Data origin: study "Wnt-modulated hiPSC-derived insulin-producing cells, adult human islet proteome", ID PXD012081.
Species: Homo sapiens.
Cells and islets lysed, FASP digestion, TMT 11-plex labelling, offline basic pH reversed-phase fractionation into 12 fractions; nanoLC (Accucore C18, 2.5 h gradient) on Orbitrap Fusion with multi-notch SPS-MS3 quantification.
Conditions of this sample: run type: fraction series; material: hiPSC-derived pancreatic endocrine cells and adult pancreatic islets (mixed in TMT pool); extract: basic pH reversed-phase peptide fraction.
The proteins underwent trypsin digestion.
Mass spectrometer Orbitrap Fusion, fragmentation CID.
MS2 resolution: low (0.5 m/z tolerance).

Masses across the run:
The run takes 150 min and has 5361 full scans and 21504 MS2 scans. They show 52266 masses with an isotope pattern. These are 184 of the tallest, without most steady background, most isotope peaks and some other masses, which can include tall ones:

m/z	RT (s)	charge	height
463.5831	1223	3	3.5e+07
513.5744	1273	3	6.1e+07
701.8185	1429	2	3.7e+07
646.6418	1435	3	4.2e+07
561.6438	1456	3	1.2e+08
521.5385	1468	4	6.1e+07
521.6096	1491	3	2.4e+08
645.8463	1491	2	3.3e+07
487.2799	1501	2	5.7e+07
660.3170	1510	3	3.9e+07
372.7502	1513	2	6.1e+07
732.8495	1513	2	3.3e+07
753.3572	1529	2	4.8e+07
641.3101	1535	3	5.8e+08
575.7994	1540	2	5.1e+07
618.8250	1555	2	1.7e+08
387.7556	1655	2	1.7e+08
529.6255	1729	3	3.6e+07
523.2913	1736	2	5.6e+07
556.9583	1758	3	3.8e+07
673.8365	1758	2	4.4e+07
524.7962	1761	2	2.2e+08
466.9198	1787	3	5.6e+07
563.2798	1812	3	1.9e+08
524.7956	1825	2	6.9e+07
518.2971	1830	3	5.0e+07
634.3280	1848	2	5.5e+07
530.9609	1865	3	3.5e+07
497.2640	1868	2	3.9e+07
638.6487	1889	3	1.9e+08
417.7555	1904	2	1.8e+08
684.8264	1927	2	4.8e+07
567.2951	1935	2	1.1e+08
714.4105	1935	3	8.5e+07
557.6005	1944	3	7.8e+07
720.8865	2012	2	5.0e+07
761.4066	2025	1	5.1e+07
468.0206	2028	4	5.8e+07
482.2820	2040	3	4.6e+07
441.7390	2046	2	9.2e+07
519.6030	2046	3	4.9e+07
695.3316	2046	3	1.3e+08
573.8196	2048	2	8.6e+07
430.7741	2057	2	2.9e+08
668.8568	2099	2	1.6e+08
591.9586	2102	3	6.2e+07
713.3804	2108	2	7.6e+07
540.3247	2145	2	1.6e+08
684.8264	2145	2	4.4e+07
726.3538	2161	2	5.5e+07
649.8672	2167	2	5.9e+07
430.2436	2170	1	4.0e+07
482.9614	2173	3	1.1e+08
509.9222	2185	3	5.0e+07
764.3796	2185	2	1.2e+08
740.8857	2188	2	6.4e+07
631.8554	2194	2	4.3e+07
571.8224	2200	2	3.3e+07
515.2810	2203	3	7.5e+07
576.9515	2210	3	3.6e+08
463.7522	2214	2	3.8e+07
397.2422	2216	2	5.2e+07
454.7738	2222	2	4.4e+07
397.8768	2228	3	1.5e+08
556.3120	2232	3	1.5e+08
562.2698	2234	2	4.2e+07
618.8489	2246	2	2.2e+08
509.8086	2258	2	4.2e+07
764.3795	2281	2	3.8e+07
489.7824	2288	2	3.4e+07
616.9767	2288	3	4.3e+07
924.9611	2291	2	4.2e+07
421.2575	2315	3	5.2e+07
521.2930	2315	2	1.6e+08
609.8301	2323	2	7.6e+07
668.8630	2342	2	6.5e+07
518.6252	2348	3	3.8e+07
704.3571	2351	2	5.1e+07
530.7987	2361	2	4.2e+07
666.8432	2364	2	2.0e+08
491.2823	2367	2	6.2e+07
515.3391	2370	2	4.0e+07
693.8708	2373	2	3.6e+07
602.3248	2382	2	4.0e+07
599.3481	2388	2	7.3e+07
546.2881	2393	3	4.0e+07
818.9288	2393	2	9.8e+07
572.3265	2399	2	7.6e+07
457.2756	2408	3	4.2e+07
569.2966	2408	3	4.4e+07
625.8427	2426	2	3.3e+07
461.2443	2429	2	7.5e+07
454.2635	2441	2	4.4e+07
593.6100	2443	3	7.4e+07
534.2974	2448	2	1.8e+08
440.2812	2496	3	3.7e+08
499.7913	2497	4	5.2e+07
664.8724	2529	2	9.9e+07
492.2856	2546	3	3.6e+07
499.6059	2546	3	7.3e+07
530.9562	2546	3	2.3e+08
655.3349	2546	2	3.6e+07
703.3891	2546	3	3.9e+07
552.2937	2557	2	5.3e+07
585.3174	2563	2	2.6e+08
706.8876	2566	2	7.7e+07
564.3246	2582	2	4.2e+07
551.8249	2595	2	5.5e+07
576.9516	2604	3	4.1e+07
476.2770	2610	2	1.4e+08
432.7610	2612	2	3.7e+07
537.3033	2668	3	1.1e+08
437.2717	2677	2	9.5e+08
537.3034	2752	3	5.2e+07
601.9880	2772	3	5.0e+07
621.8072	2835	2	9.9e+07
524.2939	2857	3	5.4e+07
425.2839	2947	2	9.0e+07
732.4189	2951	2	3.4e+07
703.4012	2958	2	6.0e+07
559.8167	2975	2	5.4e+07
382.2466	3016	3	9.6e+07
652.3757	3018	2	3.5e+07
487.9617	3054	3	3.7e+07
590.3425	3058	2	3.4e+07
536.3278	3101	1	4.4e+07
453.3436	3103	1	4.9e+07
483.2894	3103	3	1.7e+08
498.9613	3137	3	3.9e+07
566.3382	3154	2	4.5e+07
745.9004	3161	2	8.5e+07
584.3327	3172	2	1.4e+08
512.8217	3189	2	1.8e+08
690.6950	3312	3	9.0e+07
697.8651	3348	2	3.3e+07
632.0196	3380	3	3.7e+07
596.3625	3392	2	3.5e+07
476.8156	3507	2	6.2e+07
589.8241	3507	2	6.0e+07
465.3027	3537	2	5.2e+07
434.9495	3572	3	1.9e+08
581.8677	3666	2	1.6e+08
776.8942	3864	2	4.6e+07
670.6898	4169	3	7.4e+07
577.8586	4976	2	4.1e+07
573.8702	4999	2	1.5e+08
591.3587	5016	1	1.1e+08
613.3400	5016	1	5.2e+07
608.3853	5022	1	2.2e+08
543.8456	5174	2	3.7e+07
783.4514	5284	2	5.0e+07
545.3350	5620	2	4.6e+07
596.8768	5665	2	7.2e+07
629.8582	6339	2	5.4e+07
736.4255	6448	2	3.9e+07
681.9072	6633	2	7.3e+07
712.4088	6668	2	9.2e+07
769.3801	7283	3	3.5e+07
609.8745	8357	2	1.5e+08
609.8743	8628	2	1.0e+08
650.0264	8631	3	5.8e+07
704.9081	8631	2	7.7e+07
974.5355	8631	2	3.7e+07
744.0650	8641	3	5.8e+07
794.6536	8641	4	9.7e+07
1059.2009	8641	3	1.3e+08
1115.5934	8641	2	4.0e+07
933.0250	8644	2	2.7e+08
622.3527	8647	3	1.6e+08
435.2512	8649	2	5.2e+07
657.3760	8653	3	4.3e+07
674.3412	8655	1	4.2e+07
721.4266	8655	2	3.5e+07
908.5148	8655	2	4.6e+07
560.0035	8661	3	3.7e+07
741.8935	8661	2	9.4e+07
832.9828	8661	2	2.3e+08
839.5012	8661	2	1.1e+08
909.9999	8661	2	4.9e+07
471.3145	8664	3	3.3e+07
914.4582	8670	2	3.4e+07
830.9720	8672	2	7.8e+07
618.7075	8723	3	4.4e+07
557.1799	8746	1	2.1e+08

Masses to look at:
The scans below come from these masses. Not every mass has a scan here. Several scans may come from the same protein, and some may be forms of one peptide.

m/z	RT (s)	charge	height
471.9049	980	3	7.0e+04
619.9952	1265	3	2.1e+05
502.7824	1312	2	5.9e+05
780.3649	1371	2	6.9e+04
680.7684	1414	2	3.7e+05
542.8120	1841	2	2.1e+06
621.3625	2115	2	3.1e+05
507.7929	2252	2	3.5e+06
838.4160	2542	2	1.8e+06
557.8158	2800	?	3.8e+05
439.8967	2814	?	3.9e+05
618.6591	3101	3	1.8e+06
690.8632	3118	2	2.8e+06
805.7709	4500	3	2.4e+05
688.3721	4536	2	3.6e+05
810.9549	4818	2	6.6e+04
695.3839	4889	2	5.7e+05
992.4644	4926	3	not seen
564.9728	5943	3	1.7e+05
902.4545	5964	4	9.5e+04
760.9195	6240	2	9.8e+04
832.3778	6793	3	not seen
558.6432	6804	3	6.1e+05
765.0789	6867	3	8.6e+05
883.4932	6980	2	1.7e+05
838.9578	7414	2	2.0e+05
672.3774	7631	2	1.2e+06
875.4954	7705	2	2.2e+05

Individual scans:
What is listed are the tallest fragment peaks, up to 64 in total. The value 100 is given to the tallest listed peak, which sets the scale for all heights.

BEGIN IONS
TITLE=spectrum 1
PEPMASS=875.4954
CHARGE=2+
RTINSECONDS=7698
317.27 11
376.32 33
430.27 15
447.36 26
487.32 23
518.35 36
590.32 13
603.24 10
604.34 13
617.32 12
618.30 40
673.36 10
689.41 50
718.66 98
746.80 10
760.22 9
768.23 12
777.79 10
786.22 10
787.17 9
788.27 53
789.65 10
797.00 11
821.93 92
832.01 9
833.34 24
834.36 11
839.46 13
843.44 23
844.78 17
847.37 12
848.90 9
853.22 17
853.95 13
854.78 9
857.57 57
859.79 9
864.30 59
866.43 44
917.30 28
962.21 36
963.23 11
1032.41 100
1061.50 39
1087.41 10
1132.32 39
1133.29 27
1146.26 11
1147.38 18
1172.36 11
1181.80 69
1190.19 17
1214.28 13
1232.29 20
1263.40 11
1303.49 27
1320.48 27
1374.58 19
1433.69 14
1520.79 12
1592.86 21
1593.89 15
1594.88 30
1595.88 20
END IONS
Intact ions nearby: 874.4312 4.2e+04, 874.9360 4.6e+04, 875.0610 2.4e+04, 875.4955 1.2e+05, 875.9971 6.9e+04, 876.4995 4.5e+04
Peak labels:
y1 376.32
y2 447.36
y3 518.35
y4 617.32
y6 833.34
y7 962.21
y8 1061.50
y9 1132.32
y10 1263.40
y11 1320.48
y12 1433.69
b1 317.27
b2 430.27
b3 487.32
b4 618.30
b5 689.41
b6 788.27
b7 917.30
b8 1032.41
b11 1303.49
b12 1374.58
a4 590.32
precursor-H2O++ 866.43
y6 M+1 834.36
y7 M+1 963.23
y9 M+1 1133.29
Candidates:
* (+229.16)-SLGMAVEDTVAAK(+229.16)	almost certain, 99%
Protein: Ketimine reductase mu-crystallin (CRYM, Q14894)

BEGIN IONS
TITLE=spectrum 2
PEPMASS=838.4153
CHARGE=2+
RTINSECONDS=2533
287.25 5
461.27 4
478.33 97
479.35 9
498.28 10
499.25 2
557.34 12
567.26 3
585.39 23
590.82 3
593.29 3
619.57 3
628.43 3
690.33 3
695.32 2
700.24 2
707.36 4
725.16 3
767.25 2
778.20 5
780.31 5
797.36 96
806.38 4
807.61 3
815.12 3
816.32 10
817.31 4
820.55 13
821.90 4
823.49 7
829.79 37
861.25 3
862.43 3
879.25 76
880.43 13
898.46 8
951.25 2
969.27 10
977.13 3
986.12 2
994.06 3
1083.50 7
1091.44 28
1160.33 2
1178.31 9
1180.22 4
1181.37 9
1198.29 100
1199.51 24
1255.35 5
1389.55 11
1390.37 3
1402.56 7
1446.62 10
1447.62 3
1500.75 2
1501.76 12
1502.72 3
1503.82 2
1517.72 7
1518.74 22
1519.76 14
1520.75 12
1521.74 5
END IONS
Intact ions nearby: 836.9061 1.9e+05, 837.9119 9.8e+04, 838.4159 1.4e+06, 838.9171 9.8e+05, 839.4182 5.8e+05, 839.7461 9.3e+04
Peak labels:
y4 478.33
y5 593.29
y6 707.36
y7 778.20
y8 879.25
y10 1091.44
y11 1178.31
y13 1389.55
y13++ 695.32
b1 287.25
b3 498.28
b4 585.39
b6 797.36
b7 898.46
b8 969.27
b9 1083.50
b10 1198.29
b11 1255.35
b12 1402.56
b13 1501.76
y4-NH3 461.27
y6-NH3 690.33
y8-H2O 861.25
y8-NH3 862.43
y11-H2O 1160.33
b4-H2O 567.26
b6-NH3 780.31
b10-NH3 1181.37
a4 557.34
precursor-H2O++ 829.79
y4 M+1 479.35
b3 M+1 499.25
y13 M+1 1390.37
b13 M+1 1502.72
Candidates:
* (+229.16)-GPNSPDTANDGFVR	almost certain, 99%
Protein: Heterogeneous nuclear ribonucleoprotein H (HNRNPH1, P31943) (or a close relative)

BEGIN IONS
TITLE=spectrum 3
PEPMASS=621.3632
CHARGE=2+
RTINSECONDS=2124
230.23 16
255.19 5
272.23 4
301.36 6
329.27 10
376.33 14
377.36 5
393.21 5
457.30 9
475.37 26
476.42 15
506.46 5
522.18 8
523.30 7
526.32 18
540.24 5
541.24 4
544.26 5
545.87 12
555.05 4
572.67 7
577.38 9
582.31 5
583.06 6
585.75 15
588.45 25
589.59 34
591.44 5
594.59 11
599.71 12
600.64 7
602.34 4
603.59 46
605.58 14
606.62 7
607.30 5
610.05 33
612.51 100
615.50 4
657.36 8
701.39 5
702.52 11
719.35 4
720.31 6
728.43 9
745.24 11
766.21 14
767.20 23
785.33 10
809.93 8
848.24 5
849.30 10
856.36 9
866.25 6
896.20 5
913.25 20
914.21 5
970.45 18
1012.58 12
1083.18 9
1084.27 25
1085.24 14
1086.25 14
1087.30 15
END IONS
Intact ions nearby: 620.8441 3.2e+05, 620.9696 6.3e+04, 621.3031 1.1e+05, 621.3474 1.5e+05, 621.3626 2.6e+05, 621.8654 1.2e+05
Peak labels:
y2 272.23
y7 785.33
y7++ 393.21
y8 913.25
b1 329.27
b2 457.30
b3 544.26
b4 657.36
b5 728.43
b6 856.36
b7 970.45
y2-NH3 255.19
b3-H2O 526.32
a1 301.36
precursor-H2O++ 612.51
y8 M+1 914.21
Candidates:
* (+229.16)-VQSLAQNPR	almost certain, 99%
Protein: Protein cramped-like (CRAMP1, Q96RY5)

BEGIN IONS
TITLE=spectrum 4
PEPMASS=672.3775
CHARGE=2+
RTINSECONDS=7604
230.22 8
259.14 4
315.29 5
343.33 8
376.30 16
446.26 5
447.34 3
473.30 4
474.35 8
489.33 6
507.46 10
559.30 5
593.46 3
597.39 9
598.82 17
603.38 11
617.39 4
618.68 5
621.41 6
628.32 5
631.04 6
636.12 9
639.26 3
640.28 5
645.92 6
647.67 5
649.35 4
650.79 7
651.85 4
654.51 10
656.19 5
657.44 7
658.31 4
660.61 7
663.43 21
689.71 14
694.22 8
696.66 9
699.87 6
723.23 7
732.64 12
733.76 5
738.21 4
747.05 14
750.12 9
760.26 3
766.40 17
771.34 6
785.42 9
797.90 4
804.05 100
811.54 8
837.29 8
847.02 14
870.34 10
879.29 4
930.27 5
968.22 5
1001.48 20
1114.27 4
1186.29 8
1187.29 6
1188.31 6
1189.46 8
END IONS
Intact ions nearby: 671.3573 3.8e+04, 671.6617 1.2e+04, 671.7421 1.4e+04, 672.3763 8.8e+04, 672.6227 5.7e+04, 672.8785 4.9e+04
Peak labels:
y1 376.30
y2 507.46
y3 636.12
y5 870.34
y6 1001.48
b1 343.33
b2 474.35
b3 621.41
b5 837.29
y2-H2O 489.33
b3-H2O 603.38
a1 315.29
a2 446.26
a3 593.46
precursor-H2O++ 663.43
Candidates:
* (+229.16)-IMFSEMK(+229.16)	almost certain, 98%
Protein: DNA ligase 3 (LIG3, P49916)

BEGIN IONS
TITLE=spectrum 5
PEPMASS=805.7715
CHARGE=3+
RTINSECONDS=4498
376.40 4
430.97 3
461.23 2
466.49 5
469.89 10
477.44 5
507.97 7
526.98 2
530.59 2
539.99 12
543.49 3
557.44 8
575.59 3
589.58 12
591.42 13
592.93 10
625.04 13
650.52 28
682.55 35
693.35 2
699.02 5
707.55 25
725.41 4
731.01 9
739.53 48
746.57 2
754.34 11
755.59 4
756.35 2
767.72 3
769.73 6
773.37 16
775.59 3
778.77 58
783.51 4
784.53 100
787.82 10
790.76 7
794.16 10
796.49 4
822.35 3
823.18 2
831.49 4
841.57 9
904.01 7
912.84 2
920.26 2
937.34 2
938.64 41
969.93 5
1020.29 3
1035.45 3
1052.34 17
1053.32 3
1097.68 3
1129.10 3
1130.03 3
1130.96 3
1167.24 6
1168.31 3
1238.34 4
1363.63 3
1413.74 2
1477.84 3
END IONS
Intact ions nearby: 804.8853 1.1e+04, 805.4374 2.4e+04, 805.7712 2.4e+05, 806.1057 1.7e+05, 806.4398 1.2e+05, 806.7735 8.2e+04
Peak labels:
y1 376.40
y2 477.44
y3 591.42
y4 754.34
y5 841.57
y6 938.64
y6++ 469.89
y7 1052.34
y12++ 778.77
b3++ 430.97
b4++ 466.49
b5++ 539.99
b6++ 589.58
b7++ 625.04
b8 1363.63
b8++ 682.55
b9 1477.84
b9++ 739.53
b10++ 787.82
b11++ 831.49
y7 M+1 1053.32
Candidates:
* (+229.16)-K(+229.16)LC(+57.02)AM(+15.99)VADNPSYNTK(+229.16)	almost certain, 99%
Protein: DNA ligase 3 (LIG3, P49916)

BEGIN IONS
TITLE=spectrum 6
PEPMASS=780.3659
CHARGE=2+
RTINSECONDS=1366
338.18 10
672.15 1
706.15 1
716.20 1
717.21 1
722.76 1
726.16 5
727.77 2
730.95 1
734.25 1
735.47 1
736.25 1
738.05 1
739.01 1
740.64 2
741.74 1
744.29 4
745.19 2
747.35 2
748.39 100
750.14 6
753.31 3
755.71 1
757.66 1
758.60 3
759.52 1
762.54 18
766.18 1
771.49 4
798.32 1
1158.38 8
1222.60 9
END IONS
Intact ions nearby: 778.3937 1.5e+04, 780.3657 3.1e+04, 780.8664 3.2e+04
Peak labels: no assignments
Candidates: not identified

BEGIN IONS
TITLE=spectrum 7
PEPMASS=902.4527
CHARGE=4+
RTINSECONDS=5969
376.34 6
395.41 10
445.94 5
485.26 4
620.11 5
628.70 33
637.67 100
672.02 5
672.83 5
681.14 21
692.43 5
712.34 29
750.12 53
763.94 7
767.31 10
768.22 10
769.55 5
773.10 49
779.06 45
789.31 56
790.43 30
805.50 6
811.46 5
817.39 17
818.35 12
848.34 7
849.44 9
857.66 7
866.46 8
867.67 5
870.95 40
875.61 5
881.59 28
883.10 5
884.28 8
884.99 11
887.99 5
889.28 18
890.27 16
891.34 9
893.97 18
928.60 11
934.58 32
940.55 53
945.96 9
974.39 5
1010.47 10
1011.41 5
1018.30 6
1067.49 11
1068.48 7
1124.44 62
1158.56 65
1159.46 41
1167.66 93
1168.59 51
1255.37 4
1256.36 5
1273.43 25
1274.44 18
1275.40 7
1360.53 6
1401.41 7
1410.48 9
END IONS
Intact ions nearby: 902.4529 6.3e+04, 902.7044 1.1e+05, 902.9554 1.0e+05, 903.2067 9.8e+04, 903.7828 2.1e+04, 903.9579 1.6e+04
Peak labels:
y5 789.31
y5++ 395.41
y7 1018.30
y10 1273.43
y11 1360.53
b12++ 768.22
b13++ 817.39
b14++ 881.59
b15++ 945.96
b16++ 1010.47
b17++ 1067.49
b18++ 1124.44
b19++ 1167.66
y10-H2O 1255.37
a5 767.31
y19++ or b19-H2O++ 1158.56
y5 M+1 790.43
Candidates:
* (+229.16)-VDLHTSGEHSELVQEENLSPGTQTPSNDK(+229.16)	almost certain, 99%
Protein: Zinc finger protein 281 (ZNF281, Q9Y2X9)

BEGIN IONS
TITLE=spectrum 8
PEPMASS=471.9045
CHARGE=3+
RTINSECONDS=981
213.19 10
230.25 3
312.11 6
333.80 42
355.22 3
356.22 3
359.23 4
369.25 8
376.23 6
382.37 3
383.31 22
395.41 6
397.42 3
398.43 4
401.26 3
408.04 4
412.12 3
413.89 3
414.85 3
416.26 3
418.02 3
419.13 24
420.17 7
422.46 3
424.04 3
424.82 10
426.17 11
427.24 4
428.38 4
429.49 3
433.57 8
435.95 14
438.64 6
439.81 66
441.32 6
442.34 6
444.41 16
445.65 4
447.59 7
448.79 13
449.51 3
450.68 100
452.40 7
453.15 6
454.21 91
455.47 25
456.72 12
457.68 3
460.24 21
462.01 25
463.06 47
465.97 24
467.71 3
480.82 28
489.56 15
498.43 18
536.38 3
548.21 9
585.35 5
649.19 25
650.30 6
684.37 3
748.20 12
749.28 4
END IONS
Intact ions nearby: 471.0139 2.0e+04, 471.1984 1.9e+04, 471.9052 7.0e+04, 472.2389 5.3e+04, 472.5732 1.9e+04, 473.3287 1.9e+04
Peak labels:
y3 419.13
y4 548.21
y5 649.19
y6 748.20
y8++ 480.82
b2 454.21
b4++ 333.80
b5++ 383.31
b6++ 433.57
b7++ 498.43
b6-H2O++ 424.82
a2 426.17
precursor-H2O+++ 465.97
y3 M+1 420.17
y5 M+1 650.30
y6 M+1 749.28
Candidates:
* (+229.16)-SHPDVTEPM(+15.99)R	highly likely, 95%
Protein: Ral GTPase-activating protein subunit alpha-2 (RALGAPA2, Q2PPJ7)

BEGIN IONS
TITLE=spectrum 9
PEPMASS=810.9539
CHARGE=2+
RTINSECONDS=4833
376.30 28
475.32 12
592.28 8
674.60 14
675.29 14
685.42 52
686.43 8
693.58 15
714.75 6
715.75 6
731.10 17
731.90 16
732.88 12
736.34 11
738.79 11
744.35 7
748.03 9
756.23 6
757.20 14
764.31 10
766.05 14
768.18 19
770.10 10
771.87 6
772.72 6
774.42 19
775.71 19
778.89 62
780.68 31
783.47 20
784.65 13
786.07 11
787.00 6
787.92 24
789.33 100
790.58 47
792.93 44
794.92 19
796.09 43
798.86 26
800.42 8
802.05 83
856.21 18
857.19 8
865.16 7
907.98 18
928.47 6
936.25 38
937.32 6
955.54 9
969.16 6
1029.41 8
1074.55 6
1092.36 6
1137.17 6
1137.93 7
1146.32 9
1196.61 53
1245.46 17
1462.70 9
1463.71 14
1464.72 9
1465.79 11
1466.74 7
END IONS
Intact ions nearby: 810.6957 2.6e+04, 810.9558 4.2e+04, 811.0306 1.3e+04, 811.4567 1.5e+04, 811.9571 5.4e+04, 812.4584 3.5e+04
Peak labels:
y1 376.30
y2 475.32
y4 685.42
y5 756.23
y7 928.47
y8 1029.41
b4 592.28
b7 865.16
b8 936.25
b10 1146.32
b11 1245.46
b5-H2O 675.29
precursor-H2O++ 802.05
y4 M+1 686.43
b8 M+1 937.32
Candidates:
* (+229.16)-GSSMTDGAPLVK(+229.16)	almost certain, 99%
Protein: Intraflagellar transport protein 57 homolog (IFT57, Q9NWB7)

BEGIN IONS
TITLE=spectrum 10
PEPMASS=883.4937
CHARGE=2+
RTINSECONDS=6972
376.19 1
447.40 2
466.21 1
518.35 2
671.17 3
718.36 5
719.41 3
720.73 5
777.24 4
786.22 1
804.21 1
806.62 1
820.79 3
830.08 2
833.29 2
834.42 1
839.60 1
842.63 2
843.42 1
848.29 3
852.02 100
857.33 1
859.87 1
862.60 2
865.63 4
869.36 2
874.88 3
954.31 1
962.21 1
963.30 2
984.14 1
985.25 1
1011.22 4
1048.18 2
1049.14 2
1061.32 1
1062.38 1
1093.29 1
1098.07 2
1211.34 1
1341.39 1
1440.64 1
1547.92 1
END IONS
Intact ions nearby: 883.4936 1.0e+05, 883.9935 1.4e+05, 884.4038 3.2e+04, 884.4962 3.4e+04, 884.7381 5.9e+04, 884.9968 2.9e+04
Peak labels:
y5 718.36
Candidates:
* (+229.16)-SLGM(+15.99)AVEDTVAAK(+229.16)	highly likely, 90%
Protein: Ketimine reductase mu-crystallin (CRYM, Q14894)

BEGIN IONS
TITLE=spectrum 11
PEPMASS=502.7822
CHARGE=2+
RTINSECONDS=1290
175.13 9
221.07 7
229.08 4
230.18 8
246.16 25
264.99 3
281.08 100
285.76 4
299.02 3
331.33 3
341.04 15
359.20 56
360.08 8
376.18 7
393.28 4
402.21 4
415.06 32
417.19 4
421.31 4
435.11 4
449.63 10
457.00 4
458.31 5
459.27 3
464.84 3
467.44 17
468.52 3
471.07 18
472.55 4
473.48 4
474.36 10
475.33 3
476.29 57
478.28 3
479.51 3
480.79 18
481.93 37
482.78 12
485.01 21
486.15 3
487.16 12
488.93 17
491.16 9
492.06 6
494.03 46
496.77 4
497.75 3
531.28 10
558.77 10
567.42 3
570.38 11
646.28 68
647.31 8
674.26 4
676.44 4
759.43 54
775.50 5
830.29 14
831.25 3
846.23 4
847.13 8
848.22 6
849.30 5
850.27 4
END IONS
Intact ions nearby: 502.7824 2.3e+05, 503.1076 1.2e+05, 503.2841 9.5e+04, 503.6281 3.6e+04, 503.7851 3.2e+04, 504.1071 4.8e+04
Peak labels:
y1 175.13
y2 246.16
y3 359.20
y4 474.36
y6 674.26
b1 331.33
b2 402.21
b3 531.28
b4 646.28
b5 759.43
b6 830.29
precursor-H2O++ 494.03
y3 M+1 360.08
y4 M+1 475.33
b4 M+1 647.31
b6 M+1 831.25
Candidates:
* (+229.16)-TAEDLAR	almost certain, 98%
Protein: Death-associated protein kinase 1 (DAPK1, P53355)

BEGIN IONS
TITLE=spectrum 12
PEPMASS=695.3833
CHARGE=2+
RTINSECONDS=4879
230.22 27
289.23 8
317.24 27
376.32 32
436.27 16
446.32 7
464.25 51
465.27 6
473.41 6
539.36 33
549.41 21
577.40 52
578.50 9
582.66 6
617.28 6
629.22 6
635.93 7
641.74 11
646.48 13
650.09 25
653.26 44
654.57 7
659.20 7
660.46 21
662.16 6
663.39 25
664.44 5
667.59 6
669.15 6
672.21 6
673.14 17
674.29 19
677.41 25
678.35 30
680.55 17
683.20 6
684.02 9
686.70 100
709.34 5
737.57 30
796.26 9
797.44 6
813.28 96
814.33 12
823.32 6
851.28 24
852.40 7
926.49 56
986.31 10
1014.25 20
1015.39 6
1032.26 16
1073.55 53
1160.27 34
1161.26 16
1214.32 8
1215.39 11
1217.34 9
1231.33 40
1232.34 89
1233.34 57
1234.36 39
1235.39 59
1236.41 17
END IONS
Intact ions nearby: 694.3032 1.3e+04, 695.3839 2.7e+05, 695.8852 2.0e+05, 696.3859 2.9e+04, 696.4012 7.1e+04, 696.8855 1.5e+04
Peak labels:
y1 376.32
y2 539.36
y3 653.26
y4 813.28
y5 926.49
y6 1073.55
b1 317.24
b2 464.25
b3 577.40
b5 851.28
b2-H2O 446.32
a1 289.23
a2 436.27
a3 549.41
a4 709.34
precursor-H2O++ 686.70
b2 M+1 465.27
b3 M+1 578.50
y4 M+1 814.33
b5 M+1 852.40
Candidates:
* (+229.16)-SFIC(+57.02)NYK(+229.16)	almost certain, 99%
Protein: Ataxin-3 (ATXN3, P54252) (or a close relative)

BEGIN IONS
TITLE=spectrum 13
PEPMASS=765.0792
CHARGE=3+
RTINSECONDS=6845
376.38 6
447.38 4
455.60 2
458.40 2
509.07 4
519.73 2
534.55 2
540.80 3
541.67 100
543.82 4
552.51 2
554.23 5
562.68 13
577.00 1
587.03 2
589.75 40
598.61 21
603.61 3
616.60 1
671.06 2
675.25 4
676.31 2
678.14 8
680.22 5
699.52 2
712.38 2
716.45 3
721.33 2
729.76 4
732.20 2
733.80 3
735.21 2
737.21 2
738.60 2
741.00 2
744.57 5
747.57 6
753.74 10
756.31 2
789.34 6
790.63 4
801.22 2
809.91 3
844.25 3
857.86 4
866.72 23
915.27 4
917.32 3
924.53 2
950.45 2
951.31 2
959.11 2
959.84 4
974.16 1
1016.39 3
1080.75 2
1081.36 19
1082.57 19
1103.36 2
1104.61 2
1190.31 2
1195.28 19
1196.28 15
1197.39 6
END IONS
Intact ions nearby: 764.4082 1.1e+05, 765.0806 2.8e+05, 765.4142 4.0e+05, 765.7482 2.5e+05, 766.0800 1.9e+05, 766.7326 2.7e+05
Peak labels:
y1 376.38
y2 447.38
y4 675.25
b5 716.45
b6 844.25
b8 1016.39
b13++ 809.91
b14++ 866.72
y4 M+1 676.31
Candidates:
* (+229.16)-QTSGLQATSSWQNLDAK(+229.16)	highly likely, 90%
Protein: Roundabout homolog 2 (ROBO2, Q9HCK4)

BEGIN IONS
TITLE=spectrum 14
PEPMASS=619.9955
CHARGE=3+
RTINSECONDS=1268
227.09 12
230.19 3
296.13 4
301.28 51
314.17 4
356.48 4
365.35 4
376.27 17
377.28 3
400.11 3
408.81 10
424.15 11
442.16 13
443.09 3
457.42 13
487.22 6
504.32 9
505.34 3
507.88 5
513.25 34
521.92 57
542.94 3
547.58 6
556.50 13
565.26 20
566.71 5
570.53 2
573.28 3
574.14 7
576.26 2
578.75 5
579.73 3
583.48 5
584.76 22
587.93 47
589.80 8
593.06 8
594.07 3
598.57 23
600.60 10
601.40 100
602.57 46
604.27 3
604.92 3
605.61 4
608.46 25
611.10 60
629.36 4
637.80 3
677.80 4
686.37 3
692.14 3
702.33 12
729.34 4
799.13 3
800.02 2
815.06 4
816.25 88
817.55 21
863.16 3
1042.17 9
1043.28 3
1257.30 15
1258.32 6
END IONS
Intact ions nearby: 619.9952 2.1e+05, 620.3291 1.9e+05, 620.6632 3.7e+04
Peak labels:
y1 376.27
y2 504.32
y3 601.40
y3++ 301.28
y4 729.34
y8++ 578.75
b3 573.28
b4 702.33
b6++ 457.42
b8++ 565.26
b9 1257.30
b9++ 629.36
b10++ 677.80
y2-NH3 487.22
y5++ or b5++ 408.81
y7++ or b7++ 521.92
y5 or b5 816.25
b7 or y7 1042.17
y1 M+1 377.28
y2 M+1 505.34
y3 M+1 602.57
b9 M+1 1258.32
Candidates:
* (+229.16)-SQQENPESQPQK(+229.16)	almost certain, 99%
Protein: ATP-dependent DNA helicase Q5 (RECQL5, O94762)

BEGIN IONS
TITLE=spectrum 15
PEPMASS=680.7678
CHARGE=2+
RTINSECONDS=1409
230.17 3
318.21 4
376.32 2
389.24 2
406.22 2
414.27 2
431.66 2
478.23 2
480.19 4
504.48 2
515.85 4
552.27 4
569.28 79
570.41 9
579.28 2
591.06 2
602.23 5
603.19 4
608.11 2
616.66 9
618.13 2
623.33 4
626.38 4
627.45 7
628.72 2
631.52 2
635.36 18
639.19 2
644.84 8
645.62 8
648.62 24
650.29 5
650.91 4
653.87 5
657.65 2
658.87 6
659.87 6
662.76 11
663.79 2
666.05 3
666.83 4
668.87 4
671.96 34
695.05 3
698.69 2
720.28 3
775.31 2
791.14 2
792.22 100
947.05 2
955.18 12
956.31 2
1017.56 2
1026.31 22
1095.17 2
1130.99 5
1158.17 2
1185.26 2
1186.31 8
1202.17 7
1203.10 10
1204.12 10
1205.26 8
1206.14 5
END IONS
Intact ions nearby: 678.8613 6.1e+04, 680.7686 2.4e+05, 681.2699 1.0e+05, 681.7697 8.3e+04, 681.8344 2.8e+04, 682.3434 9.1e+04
Peak labels: no assignments
Candidates: unknown

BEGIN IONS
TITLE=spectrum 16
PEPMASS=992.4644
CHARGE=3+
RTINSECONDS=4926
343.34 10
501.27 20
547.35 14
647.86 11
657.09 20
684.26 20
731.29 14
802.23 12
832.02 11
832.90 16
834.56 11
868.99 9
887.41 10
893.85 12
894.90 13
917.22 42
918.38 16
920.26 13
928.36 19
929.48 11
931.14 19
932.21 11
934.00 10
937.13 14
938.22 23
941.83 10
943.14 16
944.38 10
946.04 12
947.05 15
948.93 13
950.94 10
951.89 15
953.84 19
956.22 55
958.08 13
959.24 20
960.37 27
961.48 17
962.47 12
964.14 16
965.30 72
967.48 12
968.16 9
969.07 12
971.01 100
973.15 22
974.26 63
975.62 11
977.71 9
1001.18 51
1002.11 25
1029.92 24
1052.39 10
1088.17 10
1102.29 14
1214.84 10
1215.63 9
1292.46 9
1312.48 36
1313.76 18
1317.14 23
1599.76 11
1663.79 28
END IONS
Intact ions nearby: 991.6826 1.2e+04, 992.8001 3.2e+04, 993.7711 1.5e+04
Peak labels:
y5 547.35
y6 684.26
y9++ 501.27
y10 1102.29
y12 1312.48
y18++ 973.15
y20++ 1029.92
b5 731.29
b6 802.23
b7 917.22
b8 974.26
b10 1088.17
b12 1292.46
b17++ 937.13
b22++ 1214.84
b24++ 1317.14
b8-H2O 956.22
b17-H2O++ 928.36
y9 or y19++ 1001.18
b7 M+1 918.38
Candidates:
* (+229.16)-TEEAAADGGGGM(+15.99)QNEPLTPGYHGFPAR	almost certain, 99%
Protein: Isoform 6 of RNA binding protein fox-1 homolog 2 (RBFOX2, O43251-6)

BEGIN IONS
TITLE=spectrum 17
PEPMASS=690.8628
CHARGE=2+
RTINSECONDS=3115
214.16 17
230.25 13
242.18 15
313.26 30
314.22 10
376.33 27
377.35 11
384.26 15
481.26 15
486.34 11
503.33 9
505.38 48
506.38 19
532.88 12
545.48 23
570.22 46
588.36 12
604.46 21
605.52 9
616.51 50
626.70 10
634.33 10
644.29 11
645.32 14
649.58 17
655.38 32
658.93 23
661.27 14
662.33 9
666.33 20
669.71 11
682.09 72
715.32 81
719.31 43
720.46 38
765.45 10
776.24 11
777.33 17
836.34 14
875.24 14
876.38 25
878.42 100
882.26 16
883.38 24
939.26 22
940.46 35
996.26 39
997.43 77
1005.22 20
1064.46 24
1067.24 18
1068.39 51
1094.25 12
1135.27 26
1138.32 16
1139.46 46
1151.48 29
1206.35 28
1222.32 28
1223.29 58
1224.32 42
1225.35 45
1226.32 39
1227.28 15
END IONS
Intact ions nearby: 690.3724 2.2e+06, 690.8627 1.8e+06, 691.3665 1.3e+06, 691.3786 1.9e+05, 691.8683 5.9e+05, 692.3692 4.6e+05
Peak labels:
y4 503.33
y5 666.33
y6 765.45
y7 836.34
y10 1094.25
b6 715.32
b7 878.42
b8 1064.46
b10 1206.35
precursor-H2O++ 682.09
Candidates:
* (+229.16)-GGSNAVYWAAR	almost certain, 99%
Protein: Death-associated protein kinase 1 (DAPK1, P53355)

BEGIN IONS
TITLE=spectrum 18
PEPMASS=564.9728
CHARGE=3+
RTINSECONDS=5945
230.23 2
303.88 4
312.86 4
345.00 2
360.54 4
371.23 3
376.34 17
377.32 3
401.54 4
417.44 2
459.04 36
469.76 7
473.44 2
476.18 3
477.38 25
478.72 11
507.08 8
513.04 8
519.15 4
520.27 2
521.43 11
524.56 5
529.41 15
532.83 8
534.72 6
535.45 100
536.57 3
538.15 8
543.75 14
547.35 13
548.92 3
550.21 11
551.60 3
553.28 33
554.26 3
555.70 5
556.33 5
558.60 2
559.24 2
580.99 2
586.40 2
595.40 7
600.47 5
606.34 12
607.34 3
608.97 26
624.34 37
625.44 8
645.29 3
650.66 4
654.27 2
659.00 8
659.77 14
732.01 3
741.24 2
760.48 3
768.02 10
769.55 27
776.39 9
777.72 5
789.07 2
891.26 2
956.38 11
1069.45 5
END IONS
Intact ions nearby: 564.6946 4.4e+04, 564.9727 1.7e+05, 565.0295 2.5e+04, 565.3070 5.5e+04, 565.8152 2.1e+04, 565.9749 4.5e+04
Peak labels:
y1 376.34
y2 477.38
y3 624.34
b3 654.27
b4 741.24
b6 956.38
b6++ 478.72
b7 1069.45
b7++ 535.45
b8++ 608.97
b9++ 659.77
y3-H2O 606.34
y1 M+1 377.32
y3 M+1 625.44
Candidates:
* (+229.16)-NM(+15.99)YSTNIFTK(+229.16)	almost certain, 99%
Protein: Arylsulfatase B (ARSB, P15848)

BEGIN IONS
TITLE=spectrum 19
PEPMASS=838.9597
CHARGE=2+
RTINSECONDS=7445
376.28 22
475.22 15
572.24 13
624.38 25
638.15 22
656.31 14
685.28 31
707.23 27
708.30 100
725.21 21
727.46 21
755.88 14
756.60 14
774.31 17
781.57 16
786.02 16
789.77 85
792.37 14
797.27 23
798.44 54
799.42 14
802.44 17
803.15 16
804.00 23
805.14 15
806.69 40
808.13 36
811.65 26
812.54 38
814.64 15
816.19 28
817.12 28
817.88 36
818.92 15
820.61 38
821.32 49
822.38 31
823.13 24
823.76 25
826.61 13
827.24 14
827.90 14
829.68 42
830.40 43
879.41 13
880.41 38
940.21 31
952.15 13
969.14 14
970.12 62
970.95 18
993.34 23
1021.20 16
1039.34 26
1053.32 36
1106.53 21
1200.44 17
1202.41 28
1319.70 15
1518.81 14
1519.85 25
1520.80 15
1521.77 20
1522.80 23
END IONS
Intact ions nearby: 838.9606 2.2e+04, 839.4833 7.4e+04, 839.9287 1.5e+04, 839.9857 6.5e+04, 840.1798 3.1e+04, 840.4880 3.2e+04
Compared with scan 18, this peptide measures about 15.99 Da lighter. Shared peaks include that scan's y1 and y3. Moved by the same mass: that scan's b3 to 638.15, b4 to 725.21, b6 to 940.21, b7 to 1053.32.
Peak labels:
y1 376.28
y3 624.38
y6 952.15
y7 1039.34
y8 1202.41
b2 475.22
b3 638.15
b4 725.21
b6 940.21
b7 1053.32
b8 1200.44
b4-H2O 707.23
b5-H2O 808.13
precursor-H2O++ 829.68
Candidates:
* (+229.16)-NMYSTNIFTK(+229.16)	almost certain, 99%
Protein: Arylsulfatase B (ARSB, P15848)

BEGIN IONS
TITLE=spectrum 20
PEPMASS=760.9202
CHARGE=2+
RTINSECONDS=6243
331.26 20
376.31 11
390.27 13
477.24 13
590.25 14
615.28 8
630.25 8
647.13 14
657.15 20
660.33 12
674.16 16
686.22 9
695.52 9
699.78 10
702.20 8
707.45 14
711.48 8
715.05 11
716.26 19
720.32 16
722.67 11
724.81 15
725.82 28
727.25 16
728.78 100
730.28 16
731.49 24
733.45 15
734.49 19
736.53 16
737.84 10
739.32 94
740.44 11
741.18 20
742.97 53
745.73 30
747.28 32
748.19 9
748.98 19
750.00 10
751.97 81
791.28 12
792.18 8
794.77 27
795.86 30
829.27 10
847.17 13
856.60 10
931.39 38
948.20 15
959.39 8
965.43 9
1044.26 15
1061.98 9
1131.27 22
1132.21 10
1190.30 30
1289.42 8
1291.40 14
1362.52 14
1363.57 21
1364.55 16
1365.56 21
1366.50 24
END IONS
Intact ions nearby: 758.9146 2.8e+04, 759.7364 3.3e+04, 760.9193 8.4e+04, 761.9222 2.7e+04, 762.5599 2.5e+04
Peak labels:
y3 331.26
y6 674.16
y9 931.39
y10 1044.26
y11 1131.27
b1 390.27
b2 477.24
b3 590.25
b4 647.13
b6 847.17
b7 948.20
b9 1190.30
b10 1289.42
y6-NH3 657.15
b5-H2O 730.28
b6-H2O 829.27
a5 720.32
precursor-H2O++ 751.97
y11 M+1 1132.21
Candidates:
* (+229.16)-C(+57.02)SLGTVTLEVGR	almost certain, 99%
Protein: Multiple PDZ domain protein (MPDZ, O75970)

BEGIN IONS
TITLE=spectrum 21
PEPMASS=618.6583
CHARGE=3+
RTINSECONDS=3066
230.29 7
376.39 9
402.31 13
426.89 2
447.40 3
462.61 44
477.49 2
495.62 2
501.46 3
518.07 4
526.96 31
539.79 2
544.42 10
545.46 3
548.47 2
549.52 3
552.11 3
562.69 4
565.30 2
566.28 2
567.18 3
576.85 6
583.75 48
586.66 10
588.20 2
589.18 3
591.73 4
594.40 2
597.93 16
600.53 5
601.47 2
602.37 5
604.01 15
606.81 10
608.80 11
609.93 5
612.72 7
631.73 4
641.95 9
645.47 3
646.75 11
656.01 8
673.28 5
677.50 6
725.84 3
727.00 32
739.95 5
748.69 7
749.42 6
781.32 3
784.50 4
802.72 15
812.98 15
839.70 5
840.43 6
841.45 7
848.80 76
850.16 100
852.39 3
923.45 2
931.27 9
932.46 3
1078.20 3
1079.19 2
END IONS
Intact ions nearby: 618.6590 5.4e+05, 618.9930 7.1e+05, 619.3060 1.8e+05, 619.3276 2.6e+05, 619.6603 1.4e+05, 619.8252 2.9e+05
Peak labels: no assignments
Candidates: unassigned

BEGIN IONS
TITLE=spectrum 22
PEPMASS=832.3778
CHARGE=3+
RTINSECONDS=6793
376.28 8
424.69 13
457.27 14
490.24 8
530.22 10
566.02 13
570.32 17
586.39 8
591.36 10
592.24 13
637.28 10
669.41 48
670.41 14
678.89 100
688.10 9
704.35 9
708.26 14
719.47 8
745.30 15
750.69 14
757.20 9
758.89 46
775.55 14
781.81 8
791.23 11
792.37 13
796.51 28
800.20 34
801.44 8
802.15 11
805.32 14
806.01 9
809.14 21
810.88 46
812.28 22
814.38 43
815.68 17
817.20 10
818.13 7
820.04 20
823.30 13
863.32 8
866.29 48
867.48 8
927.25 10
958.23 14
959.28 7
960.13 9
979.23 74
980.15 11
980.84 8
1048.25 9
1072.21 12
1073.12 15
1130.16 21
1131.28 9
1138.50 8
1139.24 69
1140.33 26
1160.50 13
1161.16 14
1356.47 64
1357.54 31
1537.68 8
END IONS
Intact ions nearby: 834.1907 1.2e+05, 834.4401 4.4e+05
Peak labels:
y5 669.41
y7 958.23
y8 1073.12
y9 1130.16
y9++ 566.02
y11 1356.47
y11++ 678.89
y12++ 758.89
y13++ 815.68
b4 708.26
b5 809.14
b6 866.29
b7 979.23
b8 1139.24
b12 1537.68
b18++ 1161.16
b5-H2O 791.23
y5 M+1 670.41
b6 M+1 867.48
y7 M+1 959.28
b7 M+1 980.15
y9 M+1 1131.28
b8 M+1 1140.33
y11 M+1 1357.54
Candidates:
* (+229.16)-YDEATGLC(+57.02)PEGDEC(+57.02)PFLHR	almost certain, 99%
Protein: RING finger protein unkempt homolog (UNK, Q9C0B0)

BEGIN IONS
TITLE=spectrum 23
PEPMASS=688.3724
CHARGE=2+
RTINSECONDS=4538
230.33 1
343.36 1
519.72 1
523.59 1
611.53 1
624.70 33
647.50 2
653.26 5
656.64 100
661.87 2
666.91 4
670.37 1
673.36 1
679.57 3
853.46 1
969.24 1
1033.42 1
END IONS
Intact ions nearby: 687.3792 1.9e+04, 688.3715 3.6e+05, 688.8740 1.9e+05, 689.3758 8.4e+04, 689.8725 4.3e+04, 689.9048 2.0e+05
Peak labels:
b5 853.46
precursor-H2O++ 679.57
Candidates:
* (+229.16)-IM(+15.99)FSEM(+15.99)K(+229.16)	highly likely, 90%
Protein: DNA ligase 3 (LIG3, P49916)

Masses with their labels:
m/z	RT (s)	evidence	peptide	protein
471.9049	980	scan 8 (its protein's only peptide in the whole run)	(+229.16)-SHPDVTEPM(+15.99)R	RALGAPA2 (rests on one peptide)
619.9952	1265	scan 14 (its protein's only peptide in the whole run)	(+229.16)-SQQENPESQPQK(+229.16)	RECQL5 (rests on one peptide)
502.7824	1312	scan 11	(+229.16)-TAEDLAR	DAPK1
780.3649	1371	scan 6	unknown	-
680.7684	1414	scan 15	unknown	-
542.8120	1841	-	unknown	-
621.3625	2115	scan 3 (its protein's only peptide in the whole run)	(+229.16)-VQSLAQNPR	CRAMP1 (rests on one peptide)
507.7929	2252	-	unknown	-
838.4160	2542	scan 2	(+229.16)-GPNSPDTANDGFVR	HNRNPH1 (or a close relative)
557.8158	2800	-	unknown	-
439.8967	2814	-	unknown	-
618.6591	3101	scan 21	unknown	-
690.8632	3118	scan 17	(+229.16)-GGSNAVYWAAR	DAPK1
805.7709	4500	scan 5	(+229.16)-K(+229.16)LC(+57.02)AM(+15.99)VADNPSYNTK(+229.16)	LIG3
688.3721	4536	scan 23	(+229.16)-IM(+15.99)FSEM(+15.99)K(+229.16)	LIG3
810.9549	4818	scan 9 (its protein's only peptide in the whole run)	(+229.16)-GSSMTDGAPLVK(+229.16)	IFT57 (rests on one peptide)
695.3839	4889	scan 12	(+229.16)-SFIC(+57.02)NYK(+229.16)	ATXN3 (or a close relative)
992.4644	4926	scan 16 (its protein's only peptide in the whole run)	(+229.16)-TEEAAADGGGGM(+15.99)QNEPLTPGYHGFPAR	RBFOX2 (rests on one peptide)
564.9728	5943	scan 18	(+229.16)-NM(+15.99)YSTNIFTK(+229.16)	ARSB
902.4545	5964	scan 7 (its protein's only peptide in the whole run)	(+229.16)-VDLHTSGEHSELVQEENLSPGTQTPSNDK(+229.16)	ZNF281 (rests on one peptide)
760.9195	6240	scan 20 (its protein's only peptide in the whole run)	(+229.16)-C(+57.02)SLGTVTLEVGR	MPDZ (rests on one peptide)
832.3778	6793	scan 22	(+229.16)-YDEATGLC(+57.02)PEGDEC(+57.02)PFLHR	UNK
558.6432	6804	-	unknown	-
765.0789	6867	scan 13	(+229.16)-QTSGLQATSSWQNLDAK(+229.16)	ROBO2
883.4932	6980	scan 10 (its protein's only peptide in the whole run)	(+229.16)-SLGM(+15.99)AVEDTVAAK(+229.16)	CRYM (rests on one peptide)
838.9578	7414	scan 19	(+229.16)-NMYSTNIFTK(+229.16)	ARSB
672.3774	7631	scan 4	(+229.16)-IMFSEMK(+229.16)	LIG3
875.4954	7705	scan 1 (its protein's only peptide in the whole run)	(+229.16)-SLGMAVEDTVAAK(+229.16)	CRYM (rests on one peptide)

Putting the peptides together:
- Scans 4, 5 and 23: 2 peptides of DNA ligase 3 (LIG3, P49916). These scans cover residues 268-282 and 628-634 of its 1009 residues.
- Scans 11 and 17: 2 peptides of Death-associated protein kinase 1 (DAPK1, P53355). These scans cover residues 411-421 and 645-651 of its 1430 residues.